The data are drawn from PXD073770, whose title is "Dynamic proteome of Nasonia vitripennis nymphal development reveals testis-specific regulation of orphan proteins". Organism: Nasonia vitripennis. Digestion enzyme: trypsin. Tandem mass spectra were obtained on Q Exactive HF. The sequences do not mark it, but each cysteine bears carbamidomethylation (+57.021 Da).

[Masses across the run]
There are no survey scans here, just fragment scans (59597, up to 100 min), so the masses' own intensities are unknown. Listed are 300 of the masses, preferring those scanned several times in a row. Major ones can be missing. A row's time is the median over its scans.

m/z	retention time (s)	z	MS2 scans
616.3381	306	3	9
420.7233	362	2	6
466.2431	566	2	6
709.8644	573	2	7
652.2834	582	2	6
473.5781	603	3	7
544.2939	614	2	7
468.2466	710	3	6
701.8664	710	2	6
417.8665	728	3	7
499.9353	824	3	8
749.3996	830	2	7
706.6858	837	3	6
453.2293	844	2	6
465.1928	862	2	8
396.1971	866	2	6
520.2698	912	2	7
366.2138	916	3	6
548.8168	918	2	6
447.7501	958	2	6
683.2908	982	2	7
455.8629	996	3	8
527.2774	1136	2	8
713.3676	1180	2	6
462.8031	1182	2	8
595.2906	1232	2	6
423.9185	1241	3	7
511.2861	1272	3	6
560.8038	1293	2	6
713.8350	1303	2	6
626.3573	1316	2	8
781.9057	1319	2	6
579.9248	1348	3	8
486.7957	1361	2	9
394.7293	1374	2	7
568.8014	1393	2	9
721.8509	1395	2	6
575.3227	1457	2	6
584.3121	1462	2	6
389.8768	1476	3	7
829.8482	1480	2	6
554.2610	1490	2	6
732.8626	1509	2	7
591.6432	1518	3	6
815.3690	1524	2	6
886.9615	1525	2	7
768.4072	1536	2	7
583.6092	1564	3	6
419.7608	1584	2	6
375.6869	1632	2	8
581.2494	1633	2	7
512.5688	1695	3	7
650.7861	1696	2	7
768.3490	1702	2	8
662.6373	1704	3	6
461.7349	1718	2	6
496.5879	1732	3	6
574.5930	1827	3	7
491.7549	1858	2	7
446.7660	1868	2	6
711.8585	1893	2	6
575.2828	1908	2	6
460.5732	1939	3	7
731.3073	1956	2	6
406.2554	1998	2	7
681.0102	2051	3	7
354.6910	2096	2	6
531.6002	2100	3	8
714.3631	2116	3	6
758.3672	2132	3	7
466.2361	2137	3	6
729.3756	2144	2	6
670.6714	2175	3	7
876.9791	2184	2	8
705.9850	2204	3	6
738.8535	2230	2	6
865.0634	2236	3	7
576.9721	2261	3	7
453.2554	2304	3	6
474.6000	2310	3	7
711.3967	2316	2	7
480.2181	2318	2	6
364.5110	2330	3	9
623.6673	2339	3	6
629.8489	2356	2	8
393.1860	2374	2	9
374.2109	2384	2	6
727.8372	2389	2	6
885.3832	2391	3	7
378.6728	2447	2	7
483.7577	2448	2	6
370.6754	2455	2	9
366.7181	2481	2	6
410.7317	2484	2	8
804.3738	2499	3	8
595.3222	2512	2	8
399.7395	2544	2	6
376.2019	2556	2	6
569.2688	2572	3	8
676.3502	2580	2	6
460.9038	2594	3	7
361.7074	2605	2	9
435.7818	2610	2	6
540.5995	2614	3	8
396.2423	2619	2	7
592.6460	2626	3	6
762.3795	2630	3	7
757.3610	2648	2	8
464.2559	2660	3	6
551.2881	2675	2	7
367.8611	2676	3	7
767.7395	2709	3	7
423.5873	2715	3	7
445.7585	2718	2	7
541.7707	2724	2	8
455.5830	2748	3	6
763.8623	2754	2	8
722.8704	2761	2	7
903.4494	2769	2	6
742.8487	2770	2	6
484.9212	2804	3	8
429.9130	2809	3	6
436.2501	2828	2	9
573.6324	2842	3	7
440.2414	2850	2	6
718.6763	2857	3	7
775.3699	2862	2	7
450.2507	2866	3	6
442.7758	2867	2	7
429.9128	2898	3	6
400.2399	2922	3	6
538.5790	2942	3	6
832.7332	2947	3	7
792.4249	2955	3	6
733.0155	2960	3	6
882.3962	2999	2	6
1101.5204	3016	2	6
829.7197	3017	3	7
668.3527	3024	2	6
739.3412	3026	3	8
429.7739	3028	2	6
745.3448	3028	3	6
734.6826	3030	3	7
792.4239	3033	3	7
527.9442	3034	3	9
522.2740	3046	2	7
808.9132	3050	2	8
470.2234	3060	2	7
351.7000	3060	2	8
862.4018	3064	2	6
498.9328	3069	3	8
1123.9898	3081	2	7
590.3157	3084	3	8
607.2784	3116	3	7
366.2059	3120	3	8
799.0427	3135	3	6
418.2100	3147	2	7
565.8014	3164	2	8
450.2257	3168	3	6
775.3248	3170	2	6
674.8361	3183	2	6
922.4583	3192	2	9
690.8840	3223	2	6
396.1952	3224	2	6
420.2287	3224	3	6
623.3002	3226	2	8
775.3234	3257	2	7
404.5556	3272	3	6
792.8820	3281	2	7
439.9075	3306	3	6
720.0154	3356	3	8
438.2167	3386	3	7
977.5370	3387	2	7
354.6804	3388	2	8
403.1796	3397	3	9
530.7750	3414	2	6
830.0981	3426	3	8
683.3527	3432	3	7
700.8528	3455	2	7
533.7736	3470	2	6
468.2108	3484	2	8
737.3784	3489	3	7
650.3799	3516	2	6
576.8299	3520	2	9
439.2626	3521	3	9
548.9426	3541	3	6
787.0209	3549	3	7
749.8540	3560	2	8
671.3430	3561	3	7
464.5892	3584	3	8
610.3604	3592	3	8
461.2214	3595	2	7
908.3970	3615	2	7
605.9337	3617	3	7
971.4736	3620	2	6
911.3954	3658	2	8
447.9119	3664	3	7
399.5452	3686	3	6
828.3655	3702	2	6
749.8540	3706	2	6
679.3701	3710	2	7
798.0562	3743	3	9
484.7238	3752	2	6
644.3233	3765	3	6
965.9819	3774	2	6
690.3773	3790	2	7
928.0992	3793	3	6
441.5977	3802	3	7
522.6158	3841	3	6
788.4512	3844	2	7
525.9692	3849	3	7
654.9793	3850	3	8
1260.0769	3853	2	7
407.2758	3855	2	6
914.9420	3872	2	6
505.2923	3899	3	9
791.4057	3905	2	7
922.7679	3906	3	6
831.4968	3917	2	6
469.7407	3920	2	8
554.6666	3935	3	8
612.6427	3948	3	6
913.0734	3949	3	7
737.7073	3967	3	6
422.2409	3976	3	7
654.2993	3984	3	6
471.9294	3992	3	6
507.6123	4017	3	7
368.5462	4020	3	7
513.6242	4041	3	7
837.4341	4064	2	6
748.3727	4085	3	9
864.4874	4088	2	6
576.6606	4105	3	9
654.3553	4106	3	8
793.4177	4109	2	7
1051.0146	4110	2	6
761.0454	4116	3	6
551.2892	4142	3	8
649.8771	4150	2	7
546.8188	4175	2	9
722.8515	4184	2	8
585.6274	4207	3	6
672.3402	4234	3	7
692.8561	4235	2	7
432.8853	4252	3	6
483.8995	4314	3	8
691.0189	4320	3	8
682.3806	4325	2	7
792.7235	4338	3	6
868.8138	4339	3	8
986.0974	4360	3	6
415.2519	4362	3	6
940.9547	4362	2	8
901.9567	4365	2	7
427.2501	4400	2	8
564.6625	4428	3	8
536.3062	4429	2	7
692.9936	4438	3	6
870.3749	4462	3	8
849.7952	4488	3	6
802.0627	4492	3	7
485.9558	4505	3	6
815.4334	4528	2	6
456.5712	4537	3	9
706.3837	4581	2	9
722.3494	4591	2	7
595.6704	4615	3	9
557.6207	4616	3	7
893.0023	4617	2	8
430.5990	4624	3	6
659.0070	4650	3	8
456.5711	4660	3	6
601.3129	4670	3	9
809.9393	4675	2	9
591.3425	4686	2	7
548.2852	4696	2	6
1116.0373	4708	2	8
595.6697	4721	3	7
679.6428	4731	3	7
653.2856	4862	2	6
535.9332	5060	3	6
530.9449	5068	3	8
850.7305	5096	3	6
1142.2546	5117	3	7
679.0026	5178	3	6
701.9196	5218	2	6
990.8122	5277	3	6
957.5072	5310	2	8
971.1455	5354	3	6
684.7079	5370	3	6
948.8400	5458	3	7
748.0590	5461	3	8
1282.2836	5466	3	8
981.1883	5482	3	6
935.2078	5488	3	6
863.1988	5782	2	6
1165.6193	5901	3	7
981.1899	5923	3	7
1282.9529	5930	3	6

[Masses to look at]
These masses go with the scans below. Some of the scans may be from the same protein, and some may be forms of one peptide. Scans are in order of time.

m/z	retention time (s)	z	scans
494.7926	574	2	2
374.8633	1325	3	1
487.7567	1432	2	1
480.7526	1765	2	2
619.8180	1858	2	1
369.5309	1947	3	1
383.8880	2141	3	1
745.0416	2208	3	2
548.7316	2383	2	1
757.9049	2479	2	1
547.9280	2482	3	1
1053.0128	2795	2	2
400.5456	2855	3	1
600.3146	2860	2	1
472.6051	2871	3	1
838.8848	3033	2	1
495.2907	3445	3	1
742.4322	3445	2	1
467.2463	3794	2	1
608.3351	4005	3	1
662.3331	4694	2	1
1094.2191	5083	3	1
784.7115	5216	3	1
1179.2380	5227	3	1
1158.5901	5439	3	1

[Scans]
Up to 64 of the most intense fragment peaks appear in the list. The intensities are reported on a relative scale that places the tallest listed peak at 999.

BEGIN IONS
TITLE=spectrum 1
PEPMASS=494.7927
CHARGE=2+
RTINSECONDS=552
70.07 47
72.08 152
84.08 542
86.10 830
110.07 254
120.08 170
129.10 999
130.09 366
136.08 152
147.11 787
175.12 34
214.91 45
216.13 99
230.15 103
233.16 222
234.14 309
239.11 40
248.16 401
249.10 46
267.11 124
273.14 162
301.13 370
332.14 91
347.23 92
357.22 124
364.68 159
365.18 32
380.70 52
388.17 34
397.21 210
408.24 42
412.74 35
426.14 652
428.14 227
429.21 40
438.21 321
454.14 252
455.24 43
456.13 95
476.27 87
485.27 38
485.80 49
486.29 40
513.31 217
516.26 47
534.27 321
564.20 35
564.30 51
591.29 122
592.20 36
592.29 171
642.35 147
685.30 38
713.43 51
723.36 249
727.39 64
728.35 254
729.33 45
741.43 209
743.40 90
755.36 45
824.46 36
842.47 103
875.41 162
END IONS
Proposed sequence: RKLDEVTK - 99%
Ions assigned:
y1-H2O	129.10
imm L/I	86.10
y1	147.11
imm K-NH3	84.08
y2	248.16
y1-NH3	130.09
b4	513.31
b6	741.43
imm V	72.08
b5	642.35
y5	591.29
y2-H2O	230.15
b7	842.47
y3	347.23
y4	476.27
a6	713.43
prec-H2O²⁺	485.80
b7-H2O	824.46
b7-H2O²⁺	412.74

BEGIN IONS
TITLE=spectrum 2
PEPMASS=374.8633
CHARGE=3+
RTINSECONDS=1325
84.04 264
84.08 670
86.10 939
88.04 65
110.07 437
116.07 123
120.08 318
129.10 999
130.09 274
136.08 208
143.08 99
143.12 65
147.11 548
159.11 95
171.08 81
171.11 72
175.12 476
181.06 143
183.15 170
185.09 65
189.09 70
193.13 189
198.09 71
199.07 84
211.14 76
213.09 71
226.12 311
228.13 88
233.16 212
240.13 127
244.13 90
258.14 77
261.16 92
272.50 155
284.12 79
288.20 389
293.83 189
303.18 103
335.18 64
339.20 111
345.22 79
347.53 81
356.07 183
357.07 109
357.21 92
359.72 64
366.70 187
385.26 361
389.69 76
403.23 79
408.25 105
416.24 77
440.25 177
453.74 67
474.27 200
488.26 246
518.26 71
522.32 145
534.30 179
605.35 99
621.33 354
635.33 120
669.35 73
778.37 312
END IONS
Proposed sequence: QDPIM(ox)HPLR - 99%
Ions assigned:
imm L/I	86.10
y1	175.12
imm H	110.07
y2	288.20
y3	385.26
imm Q-NH3	84.04
y3²⁺	193.13
y7³⁺	293.83
y7²⁺	440.25
y4	522.32
y7-CH4SO²⁺	408.25
y5-CH4SO²⁺	303.18
y5-CH4SO	605.35
y5	669.35
imm D	88.04
y5²⁺	335.18

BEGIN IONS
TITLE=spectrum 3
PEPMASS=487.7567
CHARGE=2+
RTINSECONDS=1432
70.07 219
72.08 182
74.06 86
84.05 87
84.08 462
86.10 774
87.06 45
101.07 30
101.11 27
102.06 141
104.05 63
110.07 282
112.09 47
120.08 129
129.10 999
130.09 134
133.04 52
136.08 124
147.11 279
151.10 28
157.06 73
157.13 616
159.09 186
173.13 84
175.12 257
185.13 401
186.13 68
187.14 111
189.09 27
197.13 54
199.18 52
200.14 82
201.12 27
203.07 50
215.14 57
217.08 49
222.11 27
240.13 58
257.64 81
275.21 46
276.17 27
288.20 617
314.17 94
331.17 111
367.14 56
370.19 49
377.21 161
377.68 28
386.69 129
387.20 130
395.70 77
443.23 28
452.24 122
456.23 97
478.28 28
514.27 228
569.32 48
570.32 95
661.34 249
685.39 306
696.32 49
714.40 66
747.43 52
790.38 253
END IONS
Proposed sequence: ALEFHTTR - 99%
Ions assigned:
imm L/I	86.10
a2	157.13
b2	185.13
imm H	110.07
y1	175.12
y6	790.38
y5	661.34
y4	514.27
y3	377.21
imm E	102.06
y6-H2O²⁺	386.69
imm F	120.08
y7²⁺	452.24
y5²⁺	331.17
b3	314.17
imm E-H2O	84.05
imm T	74.06
y4²⁺	257.64
y6²⁺	395.70
imm R-NH3	112.09
b4-H2O	443.23
y2	276.17

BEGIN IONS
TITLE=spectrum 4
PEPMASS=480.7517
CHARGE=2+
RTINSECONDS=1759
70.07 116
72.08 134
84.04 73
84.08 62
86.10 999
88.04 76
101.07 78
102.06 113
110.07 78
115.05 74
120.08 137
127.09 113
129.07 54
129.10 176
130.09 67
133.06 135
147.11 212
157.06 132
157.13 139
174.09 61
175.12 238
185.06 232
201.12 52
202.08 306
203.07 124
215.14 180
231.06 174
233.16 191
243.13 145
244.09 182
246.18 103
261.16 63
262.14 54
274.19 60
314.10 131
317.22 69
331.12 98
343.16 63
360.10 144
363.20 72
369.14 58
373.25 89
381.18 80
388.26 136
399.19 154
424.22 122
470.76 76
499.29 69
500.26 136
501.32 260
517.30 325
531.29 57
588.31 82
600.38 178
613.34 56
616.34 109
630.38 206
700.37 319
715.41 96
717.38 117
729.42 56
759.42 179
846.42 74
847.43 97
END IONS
Proposed sequence: SNELEAAVK - 99%
Ions assigned:
imm L/I	86.10
y5	517.30
b2	202.08
b2-NH3	185.06
y1	147.11
y6	630.38
y7	759.42
y1-H2O	129.10
y4	388.26
imm V	72.08
b3-NH3	314.10
imm E	102.06
y2	246.18
b3	331.12
imm E-H2O	84.04
y3	317.22
y5-H2O	499.29
y1-NH3	130.09
imm K-NH3	84.08
a2	174.09

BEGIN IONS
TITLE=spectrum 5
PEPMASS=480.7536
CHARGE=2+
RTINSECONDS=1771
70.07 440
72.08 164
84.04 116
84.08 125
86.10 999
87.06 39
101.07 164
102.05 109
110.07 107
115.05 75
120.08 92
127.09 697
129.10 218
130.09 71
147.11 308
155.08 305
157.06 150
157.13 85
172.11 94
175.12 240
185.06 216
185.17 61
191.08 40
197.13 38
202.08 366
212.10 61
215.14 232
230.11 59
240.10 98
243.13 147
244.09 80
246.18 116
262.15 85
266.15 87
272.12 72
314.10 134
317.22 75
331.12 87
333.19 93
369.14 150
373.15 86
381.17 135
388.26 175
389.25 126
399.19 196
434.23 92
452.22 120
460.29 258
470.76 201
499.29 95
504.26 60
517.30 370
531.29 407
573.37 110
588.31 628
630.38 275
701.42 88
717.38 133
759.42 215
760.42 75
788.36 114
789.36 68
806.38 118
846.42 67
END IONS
Same precursor as scan 4 and at about the same time. The peaks in common include scan 4's b3, y1, y2, y3, y4, y5, y6 and y7.
Proposed sequence: SNELEAAVK - 99%
Ions assigned:
imm L/I	86.10
y5	517.30
b2	202.08
y1	147.11
y6	630.38
y1-H2O	129.10
b2-NH3	185.06
y7	759.42
y4	388.26
imm V	72.08
b3-NH3	314.10
imm K-NH3	84.08
imm E-H2O	84.04
y2	246.18
imm E	102.05
y5-H2O	499.29
b3	331.12
y3	317.22
int(EAA)	272.12
y1-NH3	130.09
imm N	87.06

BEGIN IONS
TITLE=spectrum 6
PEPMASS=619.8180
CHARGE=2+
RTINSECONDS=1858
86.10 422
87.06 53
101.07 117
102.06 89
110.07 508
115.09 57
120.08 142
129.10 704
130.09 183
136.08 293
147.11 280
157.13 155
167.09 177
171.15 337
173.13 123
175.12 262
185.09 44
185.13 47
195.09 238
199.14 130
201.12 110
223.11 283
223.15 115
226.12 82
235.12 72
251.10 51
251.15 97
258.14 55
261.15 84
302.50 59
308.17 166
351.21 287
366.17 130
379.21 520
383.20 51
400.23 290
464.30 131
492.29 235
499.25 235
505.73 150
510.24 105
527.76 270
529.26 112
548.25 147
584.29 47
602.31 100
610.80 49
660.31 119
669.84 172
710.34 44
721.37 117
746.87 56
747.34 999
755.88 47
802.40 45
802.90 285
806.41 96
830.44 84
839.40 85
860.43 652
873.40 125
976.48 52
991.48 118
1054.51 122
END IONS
Proposed sequence: ALGHISMEPQR - 99%
Ions assigned:
y6	747.34
y7	860.43
b4	379.21
imm H	110.07
imm L/I	86.10
y3	400.23
a4	351.21
y9²⁺	527.76
y1	175.12
int(GH)	195.09
b5	492.29
y8²⁺	499.25
int(GH-CO)	167.09
int(LGH)	308.17
a2	157.13
a5	464.30
int(IS-CO)	173.13
y9	1054.51
y5	660.31
imm Q	101.07
int(HI-CO)	223.15
int(IS)	201.12
int(HI)	251.15
imm E	102.06
b8	839.40
int(PQ)	226.12
y3-NH3	383.20
y10²⁺	584.29
b2	185.13

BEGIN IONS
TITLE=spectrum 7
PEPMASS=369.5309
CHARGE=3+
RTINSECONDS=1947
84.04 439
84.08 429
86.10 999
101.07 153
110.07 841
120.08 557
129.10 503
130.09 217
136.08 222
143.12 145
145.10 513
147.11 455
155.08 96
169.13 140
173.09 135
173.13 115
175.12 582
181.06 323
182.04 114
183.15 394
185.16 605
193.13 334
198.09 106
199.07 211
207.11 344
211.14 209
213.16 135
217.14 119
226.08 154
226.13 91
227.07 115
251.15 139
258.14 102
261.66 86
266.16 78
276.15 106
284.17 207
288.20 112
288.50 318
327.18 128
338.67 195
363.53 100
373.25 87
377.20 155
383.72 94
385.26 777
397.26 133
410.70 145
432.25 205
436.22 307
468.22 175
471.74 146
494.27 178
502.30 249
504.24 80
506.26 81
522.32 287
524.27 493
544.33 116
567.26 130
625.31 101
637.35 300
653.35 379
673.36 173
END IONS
Against scan 2, the neutral mass is about 16.00 Da lighter. Shared peaks include that scan's y1, y2, y3, y3²⁺ and y4. Moved by the same mass, divided by the ion's charge: scan 2's y5 to 653.35, y5²⁺ to 327.18, y7²⁺ to 432.25, y7³⁺ to 288.50.
Proposed sequence: QDPIMHPLR - 99%
Ions assigned:
imm L/I	86.10
imm H	110.07
y3	385.26
y1	175.12
imm Q-NH3	84.04
y5	653.35
y3²⁺	193.13
y7³⁺	288.50
b4-H2O	436.22
y4	522.32
y7²⁺	432.25
b2-H2O	226.08
a1	101.07
b5-H2O	567.26
y5²⁺	327.18
b2-NH3	227.07
y2	288.20
prec-H2O³⁺	363.53
y6²⁺	383.72
y4²⁺	261.66

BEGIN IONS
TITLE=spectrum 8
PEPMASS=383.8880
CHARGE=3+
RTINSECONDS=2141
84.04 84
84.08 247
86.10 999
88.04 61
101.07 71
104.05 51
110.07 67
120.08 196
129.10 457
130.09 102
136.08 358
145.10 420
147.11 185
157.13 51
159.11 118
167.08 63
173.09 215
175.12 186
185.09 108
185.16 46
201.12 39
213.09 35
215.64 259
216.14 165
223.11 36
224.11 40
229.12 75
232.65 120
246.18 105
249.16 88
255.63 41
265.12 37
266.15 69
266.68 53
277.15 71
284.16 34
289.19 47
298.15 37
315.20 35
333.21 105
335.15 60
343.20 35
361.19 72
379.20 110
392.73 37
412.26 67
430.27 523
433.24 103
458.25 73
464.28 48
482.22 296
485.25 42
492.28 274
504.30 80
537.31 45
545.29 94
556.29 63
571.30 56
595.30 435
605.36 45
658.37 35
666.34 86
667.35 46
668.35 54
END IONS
Proposed sequence: SKYILDPSVK - 99%
Ions assigned:
imm L/I	86.10
y4	430.27
y1-H2O	129.10
imm Y	136.08
b4	492.28
y4²⁺	215.64
imm K-NH3	84.08
y1	147.11
b2	216.14
b3	379.20
int(PS)	185.09
y2	246.18
y3	333.21
y1-NH3	130.09
y5	545.29
int(YI-CO)	249.16
int(LD)	229.12
b3-H2O	361.19
int(YI)	277.15
y4-H2O	412.26
int(PS-H2O)	167.08
imm D	88.04
a4	464.28
b5	605.36
int(LD-CO)	201.12
int(DP)	213.09
y3-H2O	315.20
y6	658.37

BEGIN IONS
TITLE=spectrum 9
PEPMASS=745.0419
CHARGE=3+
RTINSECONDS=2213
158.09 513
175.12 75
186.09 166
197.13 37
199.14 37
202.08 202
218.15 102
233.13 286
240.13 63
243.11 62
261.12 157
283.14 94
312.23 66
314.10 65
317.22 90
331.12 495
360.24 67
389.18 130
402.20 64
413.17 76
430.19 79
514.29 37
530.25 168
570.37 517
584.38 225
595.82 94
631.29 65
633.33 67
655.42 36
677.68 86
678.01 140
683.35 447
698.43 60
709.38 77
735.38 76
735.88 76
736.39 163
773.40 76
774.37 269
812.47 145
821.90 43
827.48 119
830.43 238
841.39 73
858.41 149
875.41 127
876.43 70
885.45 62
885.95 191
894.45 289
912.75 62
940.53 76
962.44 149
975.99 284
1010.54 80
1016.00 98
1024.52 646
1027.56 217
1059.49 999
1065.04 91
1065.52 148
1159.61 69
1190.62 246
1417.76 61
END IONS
Proposed sequence: NAPYQNQNIYSQNQPLGRK - 99%
Ions assigned:
y17²⁺	1024.52
y5	570.37
a2	158.09
y17³⁺	683.35
y15²⁺	894.45
int(PY-CO)	233.13
y16²⁺	975.99
y10	1190.62
y14²⁺	830.43
y9	1027.56
y15-NH3²⁺	885.95
b2	186.09
int(PY)	261.12
y7	812.47
int(PYQ)	389.18
y17-NH3²⁺	1016.00
y10²⁺	595.82
b3	283.14
y9-NH3	1010.54
y12²⁺	709.38
y13²⁺	773.40
y8	940.53
y3	360.24
int(PYQNQ)	631.29
int(QN)	243.11
y15-H2O²⁺	885.45
y12	1417.76
y6	698.43
y9²⁺	514.29

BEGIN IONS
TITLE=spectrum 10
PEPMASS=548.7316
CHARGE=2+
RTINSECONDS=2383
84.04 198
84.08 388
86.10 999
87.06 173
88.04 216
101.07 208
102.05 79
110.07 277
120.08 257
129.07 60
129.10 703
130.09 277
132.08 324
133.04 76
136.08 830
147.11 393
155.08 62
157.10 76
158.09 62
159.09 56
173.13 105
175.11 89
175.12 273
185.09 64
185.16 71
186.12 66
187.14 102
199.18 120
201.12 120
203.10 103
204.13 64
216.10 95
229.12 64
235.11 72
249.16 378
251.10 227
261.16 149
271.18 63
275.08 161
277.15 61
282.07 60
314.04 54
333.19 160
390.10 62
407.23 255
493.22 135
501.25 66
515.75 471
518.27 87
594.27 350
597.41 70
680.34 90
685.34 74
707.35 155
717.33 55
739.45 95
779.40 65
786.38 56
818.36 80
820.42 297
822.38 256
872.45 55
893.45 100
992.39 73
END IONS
Proposed sequence: NCDITCWK - 99%
Ions assigned:
imm L/I	86.10
y1-H2O	129.10
y1	147.11
imm K-NH3	84.08
y4	594.27
y1-NH3	130.09
y6	822.38
imm D	88.04
a1	87.06
b2	275.08
y2	333.19
y5	707.35
y3	493.22
imm C(cam)	133.04
b3	390.10
imm W	159.09

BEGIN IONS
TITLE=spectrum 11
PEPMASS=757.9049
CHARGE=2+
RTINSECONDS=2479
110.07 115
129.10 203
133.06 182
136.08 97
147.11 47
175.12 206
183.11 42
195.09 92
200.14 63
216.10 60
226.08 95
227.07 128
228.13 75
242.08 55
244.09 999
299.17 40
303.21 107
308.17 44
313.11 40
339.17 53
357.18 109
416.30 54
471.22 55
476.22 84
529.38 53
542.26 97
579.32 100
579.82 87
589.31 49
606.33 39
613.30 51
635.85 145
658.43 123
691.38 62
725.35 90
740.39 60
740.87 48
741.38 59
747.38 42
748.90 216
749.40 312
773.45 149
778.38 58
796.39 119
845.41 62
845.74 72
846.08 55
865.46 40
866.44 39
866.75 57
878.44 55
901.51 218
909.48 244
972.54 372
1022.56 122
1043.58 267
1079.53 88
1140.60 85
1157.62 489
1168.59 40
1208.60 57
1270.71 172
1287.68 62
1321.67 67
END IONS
Proposed sequence: QVQHILASTFSQR - 95%
Ions assigned:
prec-NH3²⁺	749.40
y8	909.48
prec-H2O²⁺	748.90
y1	175.12
y9	1022.56
y7	796.39
imm H	110.07
y6	725.35
b4-NH3	476.22
b2	228.13
a2	200.14
y11	1287.68
y7-H2O	778.38
b3-NH3	339.17
b5-NH3	589.31
b5	606.33
Likely co-fragmented peptide: DQINAAQDELIKR, charge 2, m/z 757.40; its peaks: b2 244.09, y2 303.21, b3 357.18, y3 416.30, b4 471.22, y4 529.38, b5 542.26, b6 613.30, y5 658.43, y6 773.45, y7 901.51, y8 972.54, y9 1043.58, y10 1157.62, y11 1270.71

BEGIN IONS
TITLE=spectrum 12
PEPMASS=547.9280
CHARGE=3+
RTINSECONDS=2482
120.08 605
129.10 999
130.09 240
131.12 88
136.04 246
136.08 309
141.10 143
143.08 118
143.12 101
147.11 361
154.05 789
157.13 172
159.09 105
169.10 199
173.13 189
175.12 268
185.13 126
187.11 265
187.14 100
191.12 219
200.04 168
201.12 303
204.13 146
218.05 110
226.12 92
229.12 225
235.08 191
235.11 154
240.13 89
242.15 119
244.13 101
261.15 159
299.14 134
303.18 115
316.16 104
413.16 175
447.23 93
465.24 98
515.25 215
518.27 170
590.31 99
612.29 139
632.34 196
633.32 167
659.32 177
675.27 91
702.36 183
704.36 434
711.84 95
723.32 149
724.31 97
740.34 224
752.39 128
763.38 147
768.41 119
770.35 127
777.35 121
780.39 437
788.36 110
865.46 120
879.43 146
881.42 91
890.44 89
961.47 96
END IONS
Proposed sequence: SM(ox)PAEDVQHIAWNK - 90%
Ions assigned:
y1-H2O	129.10
y12²⁺	704.36
y1	147.11
y1-NH3	130.09
b2	235.08
y4	518.27
y2	261.15
y6	768.41
imm W	159.09
y2-NH3	244.13
y3	447.23

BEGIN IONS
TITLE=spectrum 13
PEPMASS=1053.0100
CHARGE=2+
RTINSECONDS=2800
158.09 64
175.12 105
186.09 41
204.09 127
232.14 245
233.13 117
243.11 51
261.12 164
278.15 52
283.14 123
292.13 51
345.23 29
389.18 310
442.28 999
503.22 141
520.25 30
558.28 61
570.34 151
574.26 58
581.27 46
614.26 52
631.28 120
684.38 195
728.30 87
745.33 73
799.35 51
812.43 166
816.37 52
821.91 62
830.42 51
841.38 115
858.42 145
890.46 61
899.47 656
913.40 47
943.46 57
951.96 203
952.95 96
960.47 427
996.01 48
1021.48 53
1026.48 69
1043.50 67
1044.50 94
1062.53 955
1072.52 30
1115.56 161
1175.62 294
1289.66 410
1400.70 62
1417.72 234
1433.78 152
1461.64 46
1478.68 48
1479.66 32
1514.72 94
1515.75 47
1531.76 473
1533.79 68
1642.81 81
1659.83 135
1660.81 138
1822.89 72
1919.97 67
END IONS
Compared with scan 9, the neutral mass is about 128.10 Da lighter. The peaks in common include scan 9's b2 and b3. Shifted by that mass: that scan's y3 to 232.14 (y2 here), y5 to 442.28 (y4 here), y6 to 570.34 (y5 here), y7 to 684.38 (y6 here), y8 to 812.43 (y7 here).
Proposed sequence: NAPYQNQNIYSQNQPLGR - 99%
Ions assigned:
y4	442.28
y9	1062.53
y8	899.47
y13	1531.76
y16²⁺	960.47
y11	1289.66
int(PYQ)	389.18
y10	1175.62
y2	232.14
y12	1417.72
y16-NH3²⁺	951.96
y6	684.38
y7	812.43
int(PY)	261.12
y5	570.34
int(PYQN)	503.22
y14	1659.83
b3	283.14
int(PYQNQ)	631.28
int(PY-CO)	233.13
y1	175.12
y13-NH3	1514.72
prec-NH3²⁺	1044.50
y14-NH3	1642.81
int(PYQNQN)	745.33
y15	1822.89
b9-NH3	1026.48
y16	1919.97
b9	1043.50
a2	158.09
y14-NH3²⁺	821.91
y12-NH3	1400.70
b5	574.26
b7	816.37
y14²⁺	830.42
int(QN)	243.11
int(YQ)	292.13
y17²⁺	996.01
b2	186.09
y3	345.23

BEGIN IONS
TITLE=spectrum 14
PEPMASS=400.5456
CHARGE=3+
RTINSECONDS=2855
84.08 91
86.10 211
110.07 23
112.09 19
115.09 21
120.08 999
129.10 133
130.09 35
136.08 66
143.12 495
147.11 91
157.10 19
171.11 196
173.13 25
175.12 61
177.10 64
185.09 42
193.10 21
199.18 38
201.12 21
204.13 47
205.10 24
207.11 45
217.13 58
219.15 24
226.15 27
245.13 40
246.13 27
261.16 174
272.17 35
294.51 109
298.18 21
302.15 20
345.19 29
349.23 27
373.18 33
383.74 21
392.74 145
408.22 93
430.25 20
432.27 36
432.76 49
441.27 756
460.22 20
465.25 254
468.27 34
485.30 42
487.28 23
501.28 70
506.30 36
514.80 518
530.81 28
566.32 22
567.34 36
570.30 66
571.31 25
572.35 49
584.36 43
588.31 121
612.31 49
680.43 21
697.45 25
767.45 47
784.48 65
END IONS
Proposed sequence: KPFGASFGFGGK - 99%
Ions assigned:
imm F	120.08
y5	465.25
y3	261.16
y1-H2O	129.10
b6	588.31
y4	408.22
imm K-NH3	84.08
y1	147.11
b5	501.28
b6-H2O	570.30
y6	612.31
y2	204.13
b4-NH3²⁺	207.11
y1-NH3	130.09
int(PFGA)	373.18
b2	226.15
b4	430.25
int(PFGAS)	460.22
int(PFG)	302.15

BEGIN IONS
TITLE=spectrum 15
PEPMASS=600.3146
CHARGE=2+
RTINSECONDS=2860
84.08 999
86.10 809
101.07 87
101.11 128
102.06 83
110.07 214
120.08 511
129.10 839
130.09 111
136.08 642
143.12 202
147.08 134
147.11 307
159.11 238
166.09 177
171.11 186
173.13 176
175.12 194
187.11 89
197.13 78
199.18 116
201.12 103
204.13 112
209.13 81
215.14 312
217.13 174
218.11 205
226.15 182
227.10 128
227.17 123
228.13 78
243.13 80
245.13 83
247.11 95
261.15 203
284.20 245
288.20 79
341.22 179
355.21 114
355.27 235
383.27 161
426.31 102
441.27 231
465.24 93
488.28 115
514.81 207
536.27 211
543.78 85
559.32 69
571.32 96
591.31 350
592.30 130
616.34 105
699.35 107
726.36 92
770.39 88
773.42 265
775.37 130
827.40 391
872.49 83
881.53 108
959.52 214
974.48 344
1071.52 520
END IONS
Same neutral mass as scan 14, at another charge and at about the same time. Shared peaks include scan 14's b2, y1, y2, y3 and y5.
Proposed sequence: KPFGASFGFGGK - 99%
Ions assigned:
imm K-NH3	84.08
y1-H2O	129.10
y11	1071.52
imm F	120.08
y9	827.40
prec-H2O²⁺	591.31
y10	974.48
y1	147.11
y11²⁺	536.27
y3	261.15
b2	226.15
b8-NH3	775.37
a1	101.11
b3-H2O	355.21
y2	204.13
y1-NH3	130.09
y7	699.35
y5	465.24
y2-NH3	187.11
b2-NH3	209.13

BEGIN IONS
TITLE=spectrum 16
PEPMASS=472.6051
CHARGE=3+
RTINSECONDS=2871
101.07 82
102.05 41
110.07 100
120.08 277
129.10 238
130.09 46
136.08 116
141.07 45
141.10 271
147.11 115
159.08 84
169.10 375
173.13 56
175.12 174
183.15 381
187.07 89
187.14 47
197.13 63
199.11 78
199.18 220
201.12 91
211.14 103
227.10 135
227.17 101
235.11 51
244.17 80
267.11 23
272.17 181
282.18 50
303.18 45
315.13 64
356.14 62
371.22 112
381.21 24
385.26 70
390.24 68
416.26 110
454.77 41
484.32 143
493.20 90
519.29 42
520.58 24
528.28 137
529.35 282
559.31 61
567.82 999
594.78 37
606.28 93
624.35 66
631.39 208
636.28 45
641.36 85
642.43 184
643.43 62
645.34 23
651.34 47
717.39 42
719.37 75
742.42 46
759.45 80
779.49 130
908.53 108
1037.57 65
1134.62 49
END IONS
Proposed sequence: APIPEEHIILQR - 99%
Ions assigned:
y9²⁺	567.82
int(PI-CO)	183.15
b2	169.10
y4	529.35
a2	141.10
int(II-CO)	199.18
y5	642.43
y1	175.12
int(PE)	227.10
y6	779.49
y3	416.26
y7	908.53
int(PI)	211.14
int(II)	227.17
imm H	110.07
int(PEEHI)	606.28
int(PEEH)	493.20
imm Q	101.07
int(PE-CO)	199.11
int(PEEHII)	719.37
y6²⁺	390.24
y10²⁺	624.35
y8	1037.57
int(PEE)	356.14
y9-NH3²⁺	559.31
b3	282.18
y9	1134.62
y2	303.18
y8²⁺	519.29
y7²⁺	454.77
imm E	102.05
int(EH)	267.11

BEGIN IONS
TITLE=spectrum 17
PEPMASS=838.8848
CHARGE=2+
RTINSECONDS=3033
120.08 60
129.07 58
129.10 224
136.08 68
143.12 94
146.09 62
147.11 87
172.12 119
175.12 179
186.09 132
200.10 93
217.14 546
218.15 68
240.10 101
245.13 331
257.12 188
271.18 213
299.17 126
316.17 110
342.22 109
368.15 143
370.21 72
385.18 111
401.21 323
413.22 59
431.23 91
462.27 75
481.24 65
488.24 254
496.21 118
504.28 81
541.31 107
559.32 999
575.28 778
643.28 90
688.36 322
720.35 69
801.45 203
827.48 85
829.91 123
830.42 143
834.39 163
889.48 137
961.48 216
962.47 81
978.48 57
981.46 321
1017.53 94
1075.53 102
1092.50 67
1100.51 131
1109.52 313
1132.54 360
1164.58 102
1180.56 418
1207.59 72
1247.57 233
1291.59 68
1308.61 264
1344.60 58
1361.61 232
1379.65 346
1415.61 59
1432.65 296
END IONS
Proposed sequence: MLANDGNCLISSPER - 90%
Ions assigned:
y5	575.28
a2	217.14
y10	1132.54
b2	245.13
y3	401.21
y6	688.36
y13	1432.65
y4	488.24
y11	1247.57
y12	1361.61
y8	961.48
y7	801.45
y1	175.12
int(AN)	186.09
int(LAN)	299.17
b3	316.17
y9	1075.53
y8²⁺	481.24
y13-NH3	1415.61
y12-NH3	1344.60

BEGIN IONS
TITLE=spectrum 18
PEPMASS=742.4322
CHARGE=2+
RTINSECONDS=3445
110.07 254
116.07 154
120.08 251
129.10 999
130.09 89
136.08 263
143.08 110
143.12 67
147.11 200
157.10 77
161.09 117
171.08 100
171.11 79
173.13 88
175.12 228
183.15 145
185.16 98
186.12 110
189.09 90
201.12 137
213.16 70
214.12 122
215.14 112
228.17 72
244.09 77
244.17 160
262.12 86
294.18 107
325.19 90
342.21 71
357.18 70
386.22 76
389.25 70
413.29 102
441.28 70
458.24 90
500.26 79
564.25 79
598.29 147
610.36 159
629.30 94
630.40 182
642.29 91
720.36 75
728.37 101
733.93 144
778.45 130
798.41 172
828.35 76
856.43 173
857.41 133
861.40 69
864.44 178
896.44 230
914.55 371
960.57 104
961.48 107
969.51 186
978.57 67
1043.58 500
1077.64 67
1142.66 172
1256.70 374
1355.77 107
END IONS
Proposed sequence: KVNVEGNIAAVLTR - 99%
Ions assigned:
y10	1043.58
y12	1256.70
y9	914.55
y1	175.12
y6	630.40
y11	1142.66
prec-NH3²⁺	733.93
y13	1355.77
a4	413.29
b3-NH3	325.19
b2	228.17
b3	342.21
y3	389.25
b4	441.28

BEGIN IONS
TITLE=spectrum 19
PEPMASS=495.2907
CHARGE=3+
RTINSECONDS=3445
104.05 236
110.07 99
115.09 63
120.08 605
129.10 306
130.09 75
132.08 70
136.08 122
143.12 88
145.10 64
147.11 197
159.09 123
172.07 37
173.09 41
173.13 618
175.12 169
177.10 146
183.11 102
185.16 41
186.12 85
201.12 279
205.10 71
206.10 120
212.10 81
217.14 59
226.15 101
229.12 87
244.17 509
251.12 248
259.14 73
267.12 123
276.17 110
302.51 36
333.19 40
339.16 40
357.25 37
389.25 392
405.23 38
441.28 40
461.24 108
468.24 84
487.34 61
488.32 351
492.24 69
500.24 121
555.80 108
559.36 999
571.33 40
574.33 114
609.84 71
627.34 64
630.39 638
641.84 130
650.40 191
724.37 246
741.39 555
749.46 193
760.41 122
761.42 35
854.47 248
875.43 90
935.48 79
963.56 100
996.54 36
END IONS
Same neutral mass as scan 18, in a different charge state and at about the same time. The peaks in common include scan 18's b4, y1, y3 and y6.
Proposed sequence: KVNVEGNIAAVLTR - 99%
Ions assigned:
y5	559.36
y6	630.39
b7	741.39
y3	389.25
y4	488.32
b8	854.47
b7-NH3	724.37
y1	175.12
y2	276.17
y3-H2O²⁺	186.12
y2-NH3	259.14
b6	627.34
b4	441.28
b10	996.54

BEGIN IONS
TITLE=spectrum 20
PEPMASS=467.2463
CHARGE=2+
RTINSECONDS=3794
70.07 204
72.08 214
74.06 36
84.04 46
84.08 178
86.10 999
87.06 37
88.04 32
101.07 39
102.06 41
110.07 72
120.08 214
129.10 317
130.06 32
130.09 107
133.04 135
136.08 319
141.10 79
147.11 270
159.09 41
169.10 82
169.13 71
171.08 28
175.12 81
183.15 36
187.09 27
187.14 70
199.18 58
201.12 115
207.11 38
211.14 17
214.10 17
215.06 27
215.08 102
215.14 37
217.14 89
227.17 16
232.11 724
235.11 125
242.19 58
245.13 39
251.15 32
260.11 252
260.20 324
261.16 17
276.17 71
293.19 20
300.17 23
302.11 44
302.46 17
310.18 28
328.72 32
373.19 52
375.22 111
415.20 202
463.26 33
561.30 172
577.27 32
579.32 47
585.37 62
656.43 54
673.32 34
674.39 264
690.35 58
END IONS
Proposed sequence: CVIWDLK - 99%
Ions assigned:
imm L/I	86.10
a2	232.11
y2	260.20
y1-H2O	129.10
y1	147.11
y5	674.39
b2	260.11
imm V	72.08
int(IWD)	415.20
imm K-NH3	84.08
y4	561.30
a1	133.04
y3	375.22
y1-NH3	130.09
y2-H2O	242.19
b3	373.19
int(WD)	302.11
imm W	159.09
imm D	88.04

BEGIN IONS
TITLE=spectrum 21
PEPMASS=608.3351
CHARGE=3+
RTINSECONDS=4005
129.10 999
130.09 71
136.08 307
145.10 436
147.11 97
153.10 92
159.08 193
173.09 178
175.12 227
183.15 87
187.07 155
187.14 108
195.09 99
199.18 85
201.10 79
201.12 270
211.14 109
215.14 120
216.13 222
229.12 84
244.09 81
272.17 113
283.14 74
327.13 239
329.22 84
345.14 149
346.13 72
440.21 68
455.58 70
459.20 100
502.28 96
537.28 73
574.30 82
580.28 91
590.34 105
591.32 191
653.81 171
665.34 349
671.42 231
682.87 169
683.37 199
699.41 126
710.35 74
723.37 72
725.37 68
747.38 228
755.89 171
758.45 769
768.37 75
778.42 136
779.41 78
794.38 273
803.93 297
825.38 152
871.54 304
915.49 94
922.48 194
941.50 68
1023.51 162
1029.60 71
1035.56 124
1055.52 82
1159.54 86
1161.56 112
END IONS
Proposed sequence: SKITDEILKEYMVPR at M+1 - 99%
Ions assigned:
y5	665.34
imm Y	136.08
y13²⁺	803.93
y6	794.38
y12²⁺	747.38
y1	175.12
b2	216.13
y7	922.48
y8	1035.56
y2	272.17
int(ITDE)	459.20
y4	502.28
b3	329.22

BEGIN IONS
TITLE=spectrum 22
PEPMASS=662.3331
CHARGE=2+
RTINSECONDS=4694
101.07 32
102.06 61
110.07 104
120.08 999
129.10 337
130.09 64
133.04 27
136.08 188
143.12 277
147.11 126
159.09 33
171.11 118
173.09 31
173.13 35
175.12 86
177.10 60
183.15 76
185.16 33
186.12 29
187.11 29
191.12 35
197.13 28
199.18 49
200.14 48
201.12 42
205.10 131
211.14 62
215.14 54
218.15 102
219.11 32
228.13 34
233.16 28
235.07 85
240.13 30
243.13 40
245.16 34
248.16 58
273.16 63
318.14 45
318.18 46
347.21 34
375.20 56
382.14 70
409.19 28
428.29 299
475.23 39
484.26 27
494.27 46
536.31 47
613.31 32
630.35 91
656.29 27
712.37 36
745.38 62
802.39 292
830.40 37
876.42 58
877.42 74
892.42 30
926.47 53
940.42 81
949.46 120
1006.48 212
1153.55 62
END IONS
Proposed sequence: GIFGFGDSDPIAK - 99%
Ions assigned:
imm F	120.08
y1-H2O	129.10
y4	428.29
y8	802.39
a2	143.12
y10	1006.48
int(FG)	205.10
y1	147.11
y9	949.46
b2	171.11
y2	218.15
y6	630.35
int(PI-CO)	183.15
y1-NH3	130.09
int(PI)	211.14
y11	1153.55
y7	745.38
int(FG-CO)	177.10
b4	375.20
y2-H2O	200.14
b3	318.18
y2-NH3	201.12
y9²⁺	475.23
a4	347.21
int(FGFG)	409.19

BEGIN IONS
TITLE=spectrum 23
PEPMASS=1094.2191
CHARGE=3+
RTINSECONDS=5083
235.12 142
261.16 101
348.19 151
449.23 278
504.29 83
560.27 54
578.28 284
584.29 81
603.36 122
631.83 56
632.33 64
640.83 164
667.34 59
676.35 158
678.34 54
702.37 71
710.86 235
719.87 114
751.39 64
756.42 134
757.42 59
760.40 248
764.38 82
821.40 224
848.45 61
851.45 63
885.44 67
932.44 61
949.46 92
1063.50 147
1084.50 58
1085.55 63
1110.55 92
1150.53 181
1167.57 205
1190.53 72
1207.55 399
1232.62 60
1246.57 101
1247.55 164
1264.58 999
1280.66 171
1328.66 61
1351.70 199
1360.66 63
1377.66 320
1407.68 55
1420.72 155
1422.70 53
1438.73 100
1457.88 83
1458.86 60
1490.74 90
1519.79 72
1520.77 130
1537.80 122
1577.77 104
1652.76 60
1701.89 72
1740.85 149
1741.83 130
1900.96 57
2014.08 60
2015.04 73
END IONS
Proposed sequence: HPGLVVGTSFDGLASVYSLLGGSNQGSVETSNK at M+3 - 99%
Ions assigned:
y13	1264.58
y12	1207.55
y14	1377.66
y5	578.28
y4	449.23
b16-H2O²⁺	760.40
b15-H2O²⁺	710.86
y8	821.40
b12	1167.57
b14	1351.70
y11	1150.53
b13	1280.66
y13-NH3	1247.55
b13²⁺	640.83
b14²⁺	676.35
b15-H2O	1420.72
y3	348.19
y17	1740.85
y10	1063.50
b2	235.12
b16	1537.80
b6	603.36
b15²⁺	719.87
y16	1577.77
y13-H2O	1246.57
y2	261.16
b15	1438.73
y9	949.46
y15	1490.74
b5	504.29
y7	764.38
b12²⁺	584.29
b16-H2O	1519.79
y12-NH3	1190.53
b18-H2O²⁺	885.44
y9-NH3	932.44
b14-H2O²⁺	667.34
b13-H2O²⁺	631.83
y5-H2O	560.27

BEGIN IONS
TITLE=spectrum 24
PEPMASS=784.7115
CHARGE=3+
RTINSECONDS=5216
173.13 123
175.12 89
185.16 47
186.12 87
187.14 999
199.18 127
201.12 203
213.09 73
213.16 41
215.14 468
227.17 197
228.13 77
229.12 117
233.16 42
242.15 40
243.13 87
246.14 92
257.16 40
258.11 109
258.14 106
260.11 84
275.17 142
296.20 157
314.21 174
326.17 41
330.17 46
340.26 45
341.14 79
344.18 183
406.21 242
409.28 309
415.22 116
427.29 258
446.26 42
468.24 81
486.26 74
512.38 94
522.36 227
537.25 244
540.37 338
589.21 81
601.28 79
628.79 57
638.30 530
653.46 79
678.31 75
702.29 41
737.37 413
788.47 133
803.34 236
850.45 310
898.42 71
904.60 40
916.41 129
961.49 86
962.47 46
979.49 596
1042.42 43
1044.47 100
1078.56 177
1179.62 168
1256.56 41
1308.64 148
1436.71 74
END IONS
Proposed sequence: TIEAADSDIQETVELVTMMQK - 99%
Ions assigned:
a2	187.14
y8	979.49
y5	638.30
b2	215.14
y6	737.37
y7	850.45
y4	537.25
y3	406.21
b8	803.34
int(TV)	201.12
b3	344.18
y9	1078.56
int(LVT)	314.21
int(LVT-H2O)	296.20
y11	1308.64
y2	275.17
b9	916.41
int(TV-CO)	173.13
int(DI)	229.12
b4	415.22
int(QE)	258.11
y2-NH3	258.14
b10	1044.47
int(IE)	243.13
y8-H2O	961.49
int(MQ)	260.11
b5-H2O	468.24
b6	601.28
y12	1436.71
b5	486.26
b9-H2O	898.42
int(LV-CO)	185.16
int(ETV)	330.17
y8-NH3	962.47
int(LV)	213.16
b12-H2O	1256.56
b3-H2O	326.17
y2-H2O	257.16
int(IQ)	242.15

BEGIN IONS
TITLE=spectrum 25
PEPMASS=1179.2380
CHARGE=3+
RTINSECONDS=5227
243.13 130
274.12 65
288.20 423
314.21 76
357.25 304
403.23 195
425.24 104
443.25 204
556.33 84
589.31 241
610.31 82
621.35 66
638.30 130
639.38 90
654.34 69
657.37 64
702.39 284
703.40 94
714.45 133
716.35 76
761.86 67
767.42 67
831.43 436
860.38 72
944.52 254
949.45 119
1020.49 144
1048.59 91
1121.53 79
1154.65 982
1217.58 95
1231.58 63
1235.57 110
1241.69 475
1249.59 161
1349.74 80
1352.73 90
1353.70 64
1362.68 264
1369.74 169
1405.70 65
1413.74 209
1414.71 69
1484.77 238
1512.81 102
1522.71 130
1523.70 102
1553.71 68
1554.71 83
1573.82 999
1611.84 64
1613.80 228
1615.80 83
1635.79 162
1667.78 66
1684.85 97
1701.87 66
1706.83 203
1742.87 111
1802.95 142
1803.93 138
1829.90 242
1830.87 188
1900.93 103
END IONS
Proposed sequence: SVQWHPDVATQLCLASEEDQSPIIELWDLR - 90%
Ions assigned:
y9	1154.65
y10	1241.69
y6	831.43
y2	288.20
y5	702.39
b12	1362.68
y7	944.52
y15	1829.90
y4	589.31
y12	1484.77
y13	1613.80
b15	1706.83
y3	403.23
y11	1369.74
b14	1635.79
b11	1249.59
b9	1020.49
int(IE)	243.13
b5	638.30
b13	1522.71
b8	949.45
y14	1742.87
y16	1900.93
y11-NH3	1352.73
a5	610.31
b10	1121.53
b13²⁺	761.86
int(LC)	274.12
b11-H2O	1231.58

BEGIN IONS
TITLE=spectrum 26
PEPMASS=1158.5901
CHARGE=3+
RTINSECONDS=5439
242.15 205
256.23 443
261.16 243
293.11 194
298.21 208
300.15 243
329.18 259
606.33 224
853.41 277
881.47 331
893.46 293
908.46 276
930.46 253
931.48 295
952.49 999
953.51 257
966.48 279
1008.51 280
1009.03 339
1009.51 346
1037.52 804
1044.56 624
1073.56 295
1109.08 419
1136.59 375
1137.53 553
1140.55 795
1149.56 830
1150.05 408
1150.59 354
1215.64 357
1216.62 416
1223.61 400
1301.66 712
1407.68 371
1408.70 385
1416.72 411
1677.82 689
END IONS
Proposed sequence: INTADDDEGLITQAILLGNVEAAVALCFENKR - 90%
Ions assigned:
y17²⁺	952.49
y8	1037.52
y15	1677.82
y19²⁺	1044.56
y12 iso1	1408.70
y9	1136.59
y12	1407.68
y22²⁺	1215.64
y21-NH3²⁺	1150.59
y18²⁺	1009.03
y7	966.48
y6	853.41
b3	329.18
int(EGL)	300.15
int(AIL)	298.21
int(AAV)	242.15

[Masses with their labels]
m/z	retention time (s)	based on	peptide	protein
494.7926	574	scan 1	RKLDEVTK	Protein transport protein Sec31A (A0A7M7PZU5)
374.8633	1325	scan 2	QDPIM(ox)HPLR	Protein transport protein Sec31A (A0A7M7PZU5)
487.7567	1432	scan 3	ALEFHTTR	Protein transport protein Sec31A (A0A7M7PZU5)
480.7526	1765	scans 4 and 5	SNELEAAVK	Protein transport protein Sec31A (A0A7M7PZU5)
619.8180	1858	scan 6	ALGHISMEPQR	Protein transport protein Sec31A (A0A7M7PZU5)
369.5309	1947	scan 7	QDPIMHPLR	Protein transport protein Sec31A (A0A7M7PZU5)
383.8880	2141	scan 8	SKYILDPSVK	Protein transport protein Sec31A (A0A7M7PZU5)
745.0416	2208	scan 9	NAPYQNQNIYSQNQPLGRK	Protein transport protein Sec31A (A0A7M7PZU5)
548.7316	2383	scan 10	NCDITCWK	Protein transport protein Sec31A (A0A7M7PZU5)
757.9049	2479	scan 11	QVQHILASTFSQR	Protein transport protein Sec31A (A0A7M7PZU5)
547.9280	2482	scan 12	SM(ox)PAEDVQHIAWNK	Protein transport protein Sec31A (A0A7M7PZU5)
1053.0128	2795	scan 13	NAPYQNQNIYSQNQPLGR	Protein transport protein Sec31A (A0A7M7PZU5)
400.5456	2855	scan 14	KPFGASFGFGGK	Protein transport protein Sec31A (A0A7M7PZU5)
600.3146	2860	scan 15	KPFGASFGFGGK	Protein transport protein Sec31A (A0A7M7PZU5)
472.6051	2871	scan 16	APIPEEHIILQR	Protein transport protein Sec31A (A0A7M7PZU5)
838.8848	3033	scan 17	MLANDGNCLISSPER	Protein transport protein Sec31A (A0A7M7PZU5)
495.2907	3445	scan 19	KVNVEGNIAAVLTR	Protein transport protein Sec31A (A0A7M7PZU5)
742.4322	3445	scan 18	KVNVEGNIAAVLTR	Protein transport protein Sec31A (A0A7M7PZU5)
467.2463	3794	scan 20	CVIWDLK	Protein transport protein Sec31A (A0A7M7PZU5)
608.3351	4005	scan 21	SKITDEILKEYMVPR at M+1	Tryptophan--tRNA ligase, cytoplasmic (A0A7M7QWN6)
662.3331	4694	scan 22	GIFGFGDSDPIAK	Tryptophan--tRNA ligase, cytoplasmic (A0A7M7QWN6)
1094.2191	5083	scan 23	HPGLVVGTSFDGLASVYSLLGGSNQGSVETSNK at M+3	Protein transport protein Sec31A (A0A7M7PZU5)
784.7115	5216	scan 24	TIEAADSDIQETVELVTMMQK	Protein transport protein Sec31A (A0A7M7PZU5)
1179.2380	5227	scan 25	SVQWHPDVATQLCLASEEDQSPIIELWDLR	Protein transport protein Sec31A (A0A7M7PZU5)
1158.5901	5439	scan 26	INTADDDEGLITQAILLGNVEAAVALCFENKR	Protein transport protein Sec31A (A0A7M7PZU5)

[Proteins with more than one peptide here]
- Scans 1, 2, 3, 4, 5, 6, 7, 8, 9, 10, 11, 12, 13, 14, 15, 16, 17, 18, 19, 20, 23, 24, 25 and 26: 20 peptides of Protein transport protein Sec31A (A0A7M7PZU5). These scans cover residues 108-122, 167-200, 219-248, 320-352, 387-398, 434-442, 558-589, 638-645, 696-738, 774-784, 790-808, 921-930, 1113-1121, 1190-1201 and 1221-1228 of its 1316 residues.
- Scans 21 and 22: 2 peptides of Tryptophan--tRNA ligase, cytoplasmic (A0A7M7QWN6). These scans cover residues 217-229 and 401-415 of its 420 residues.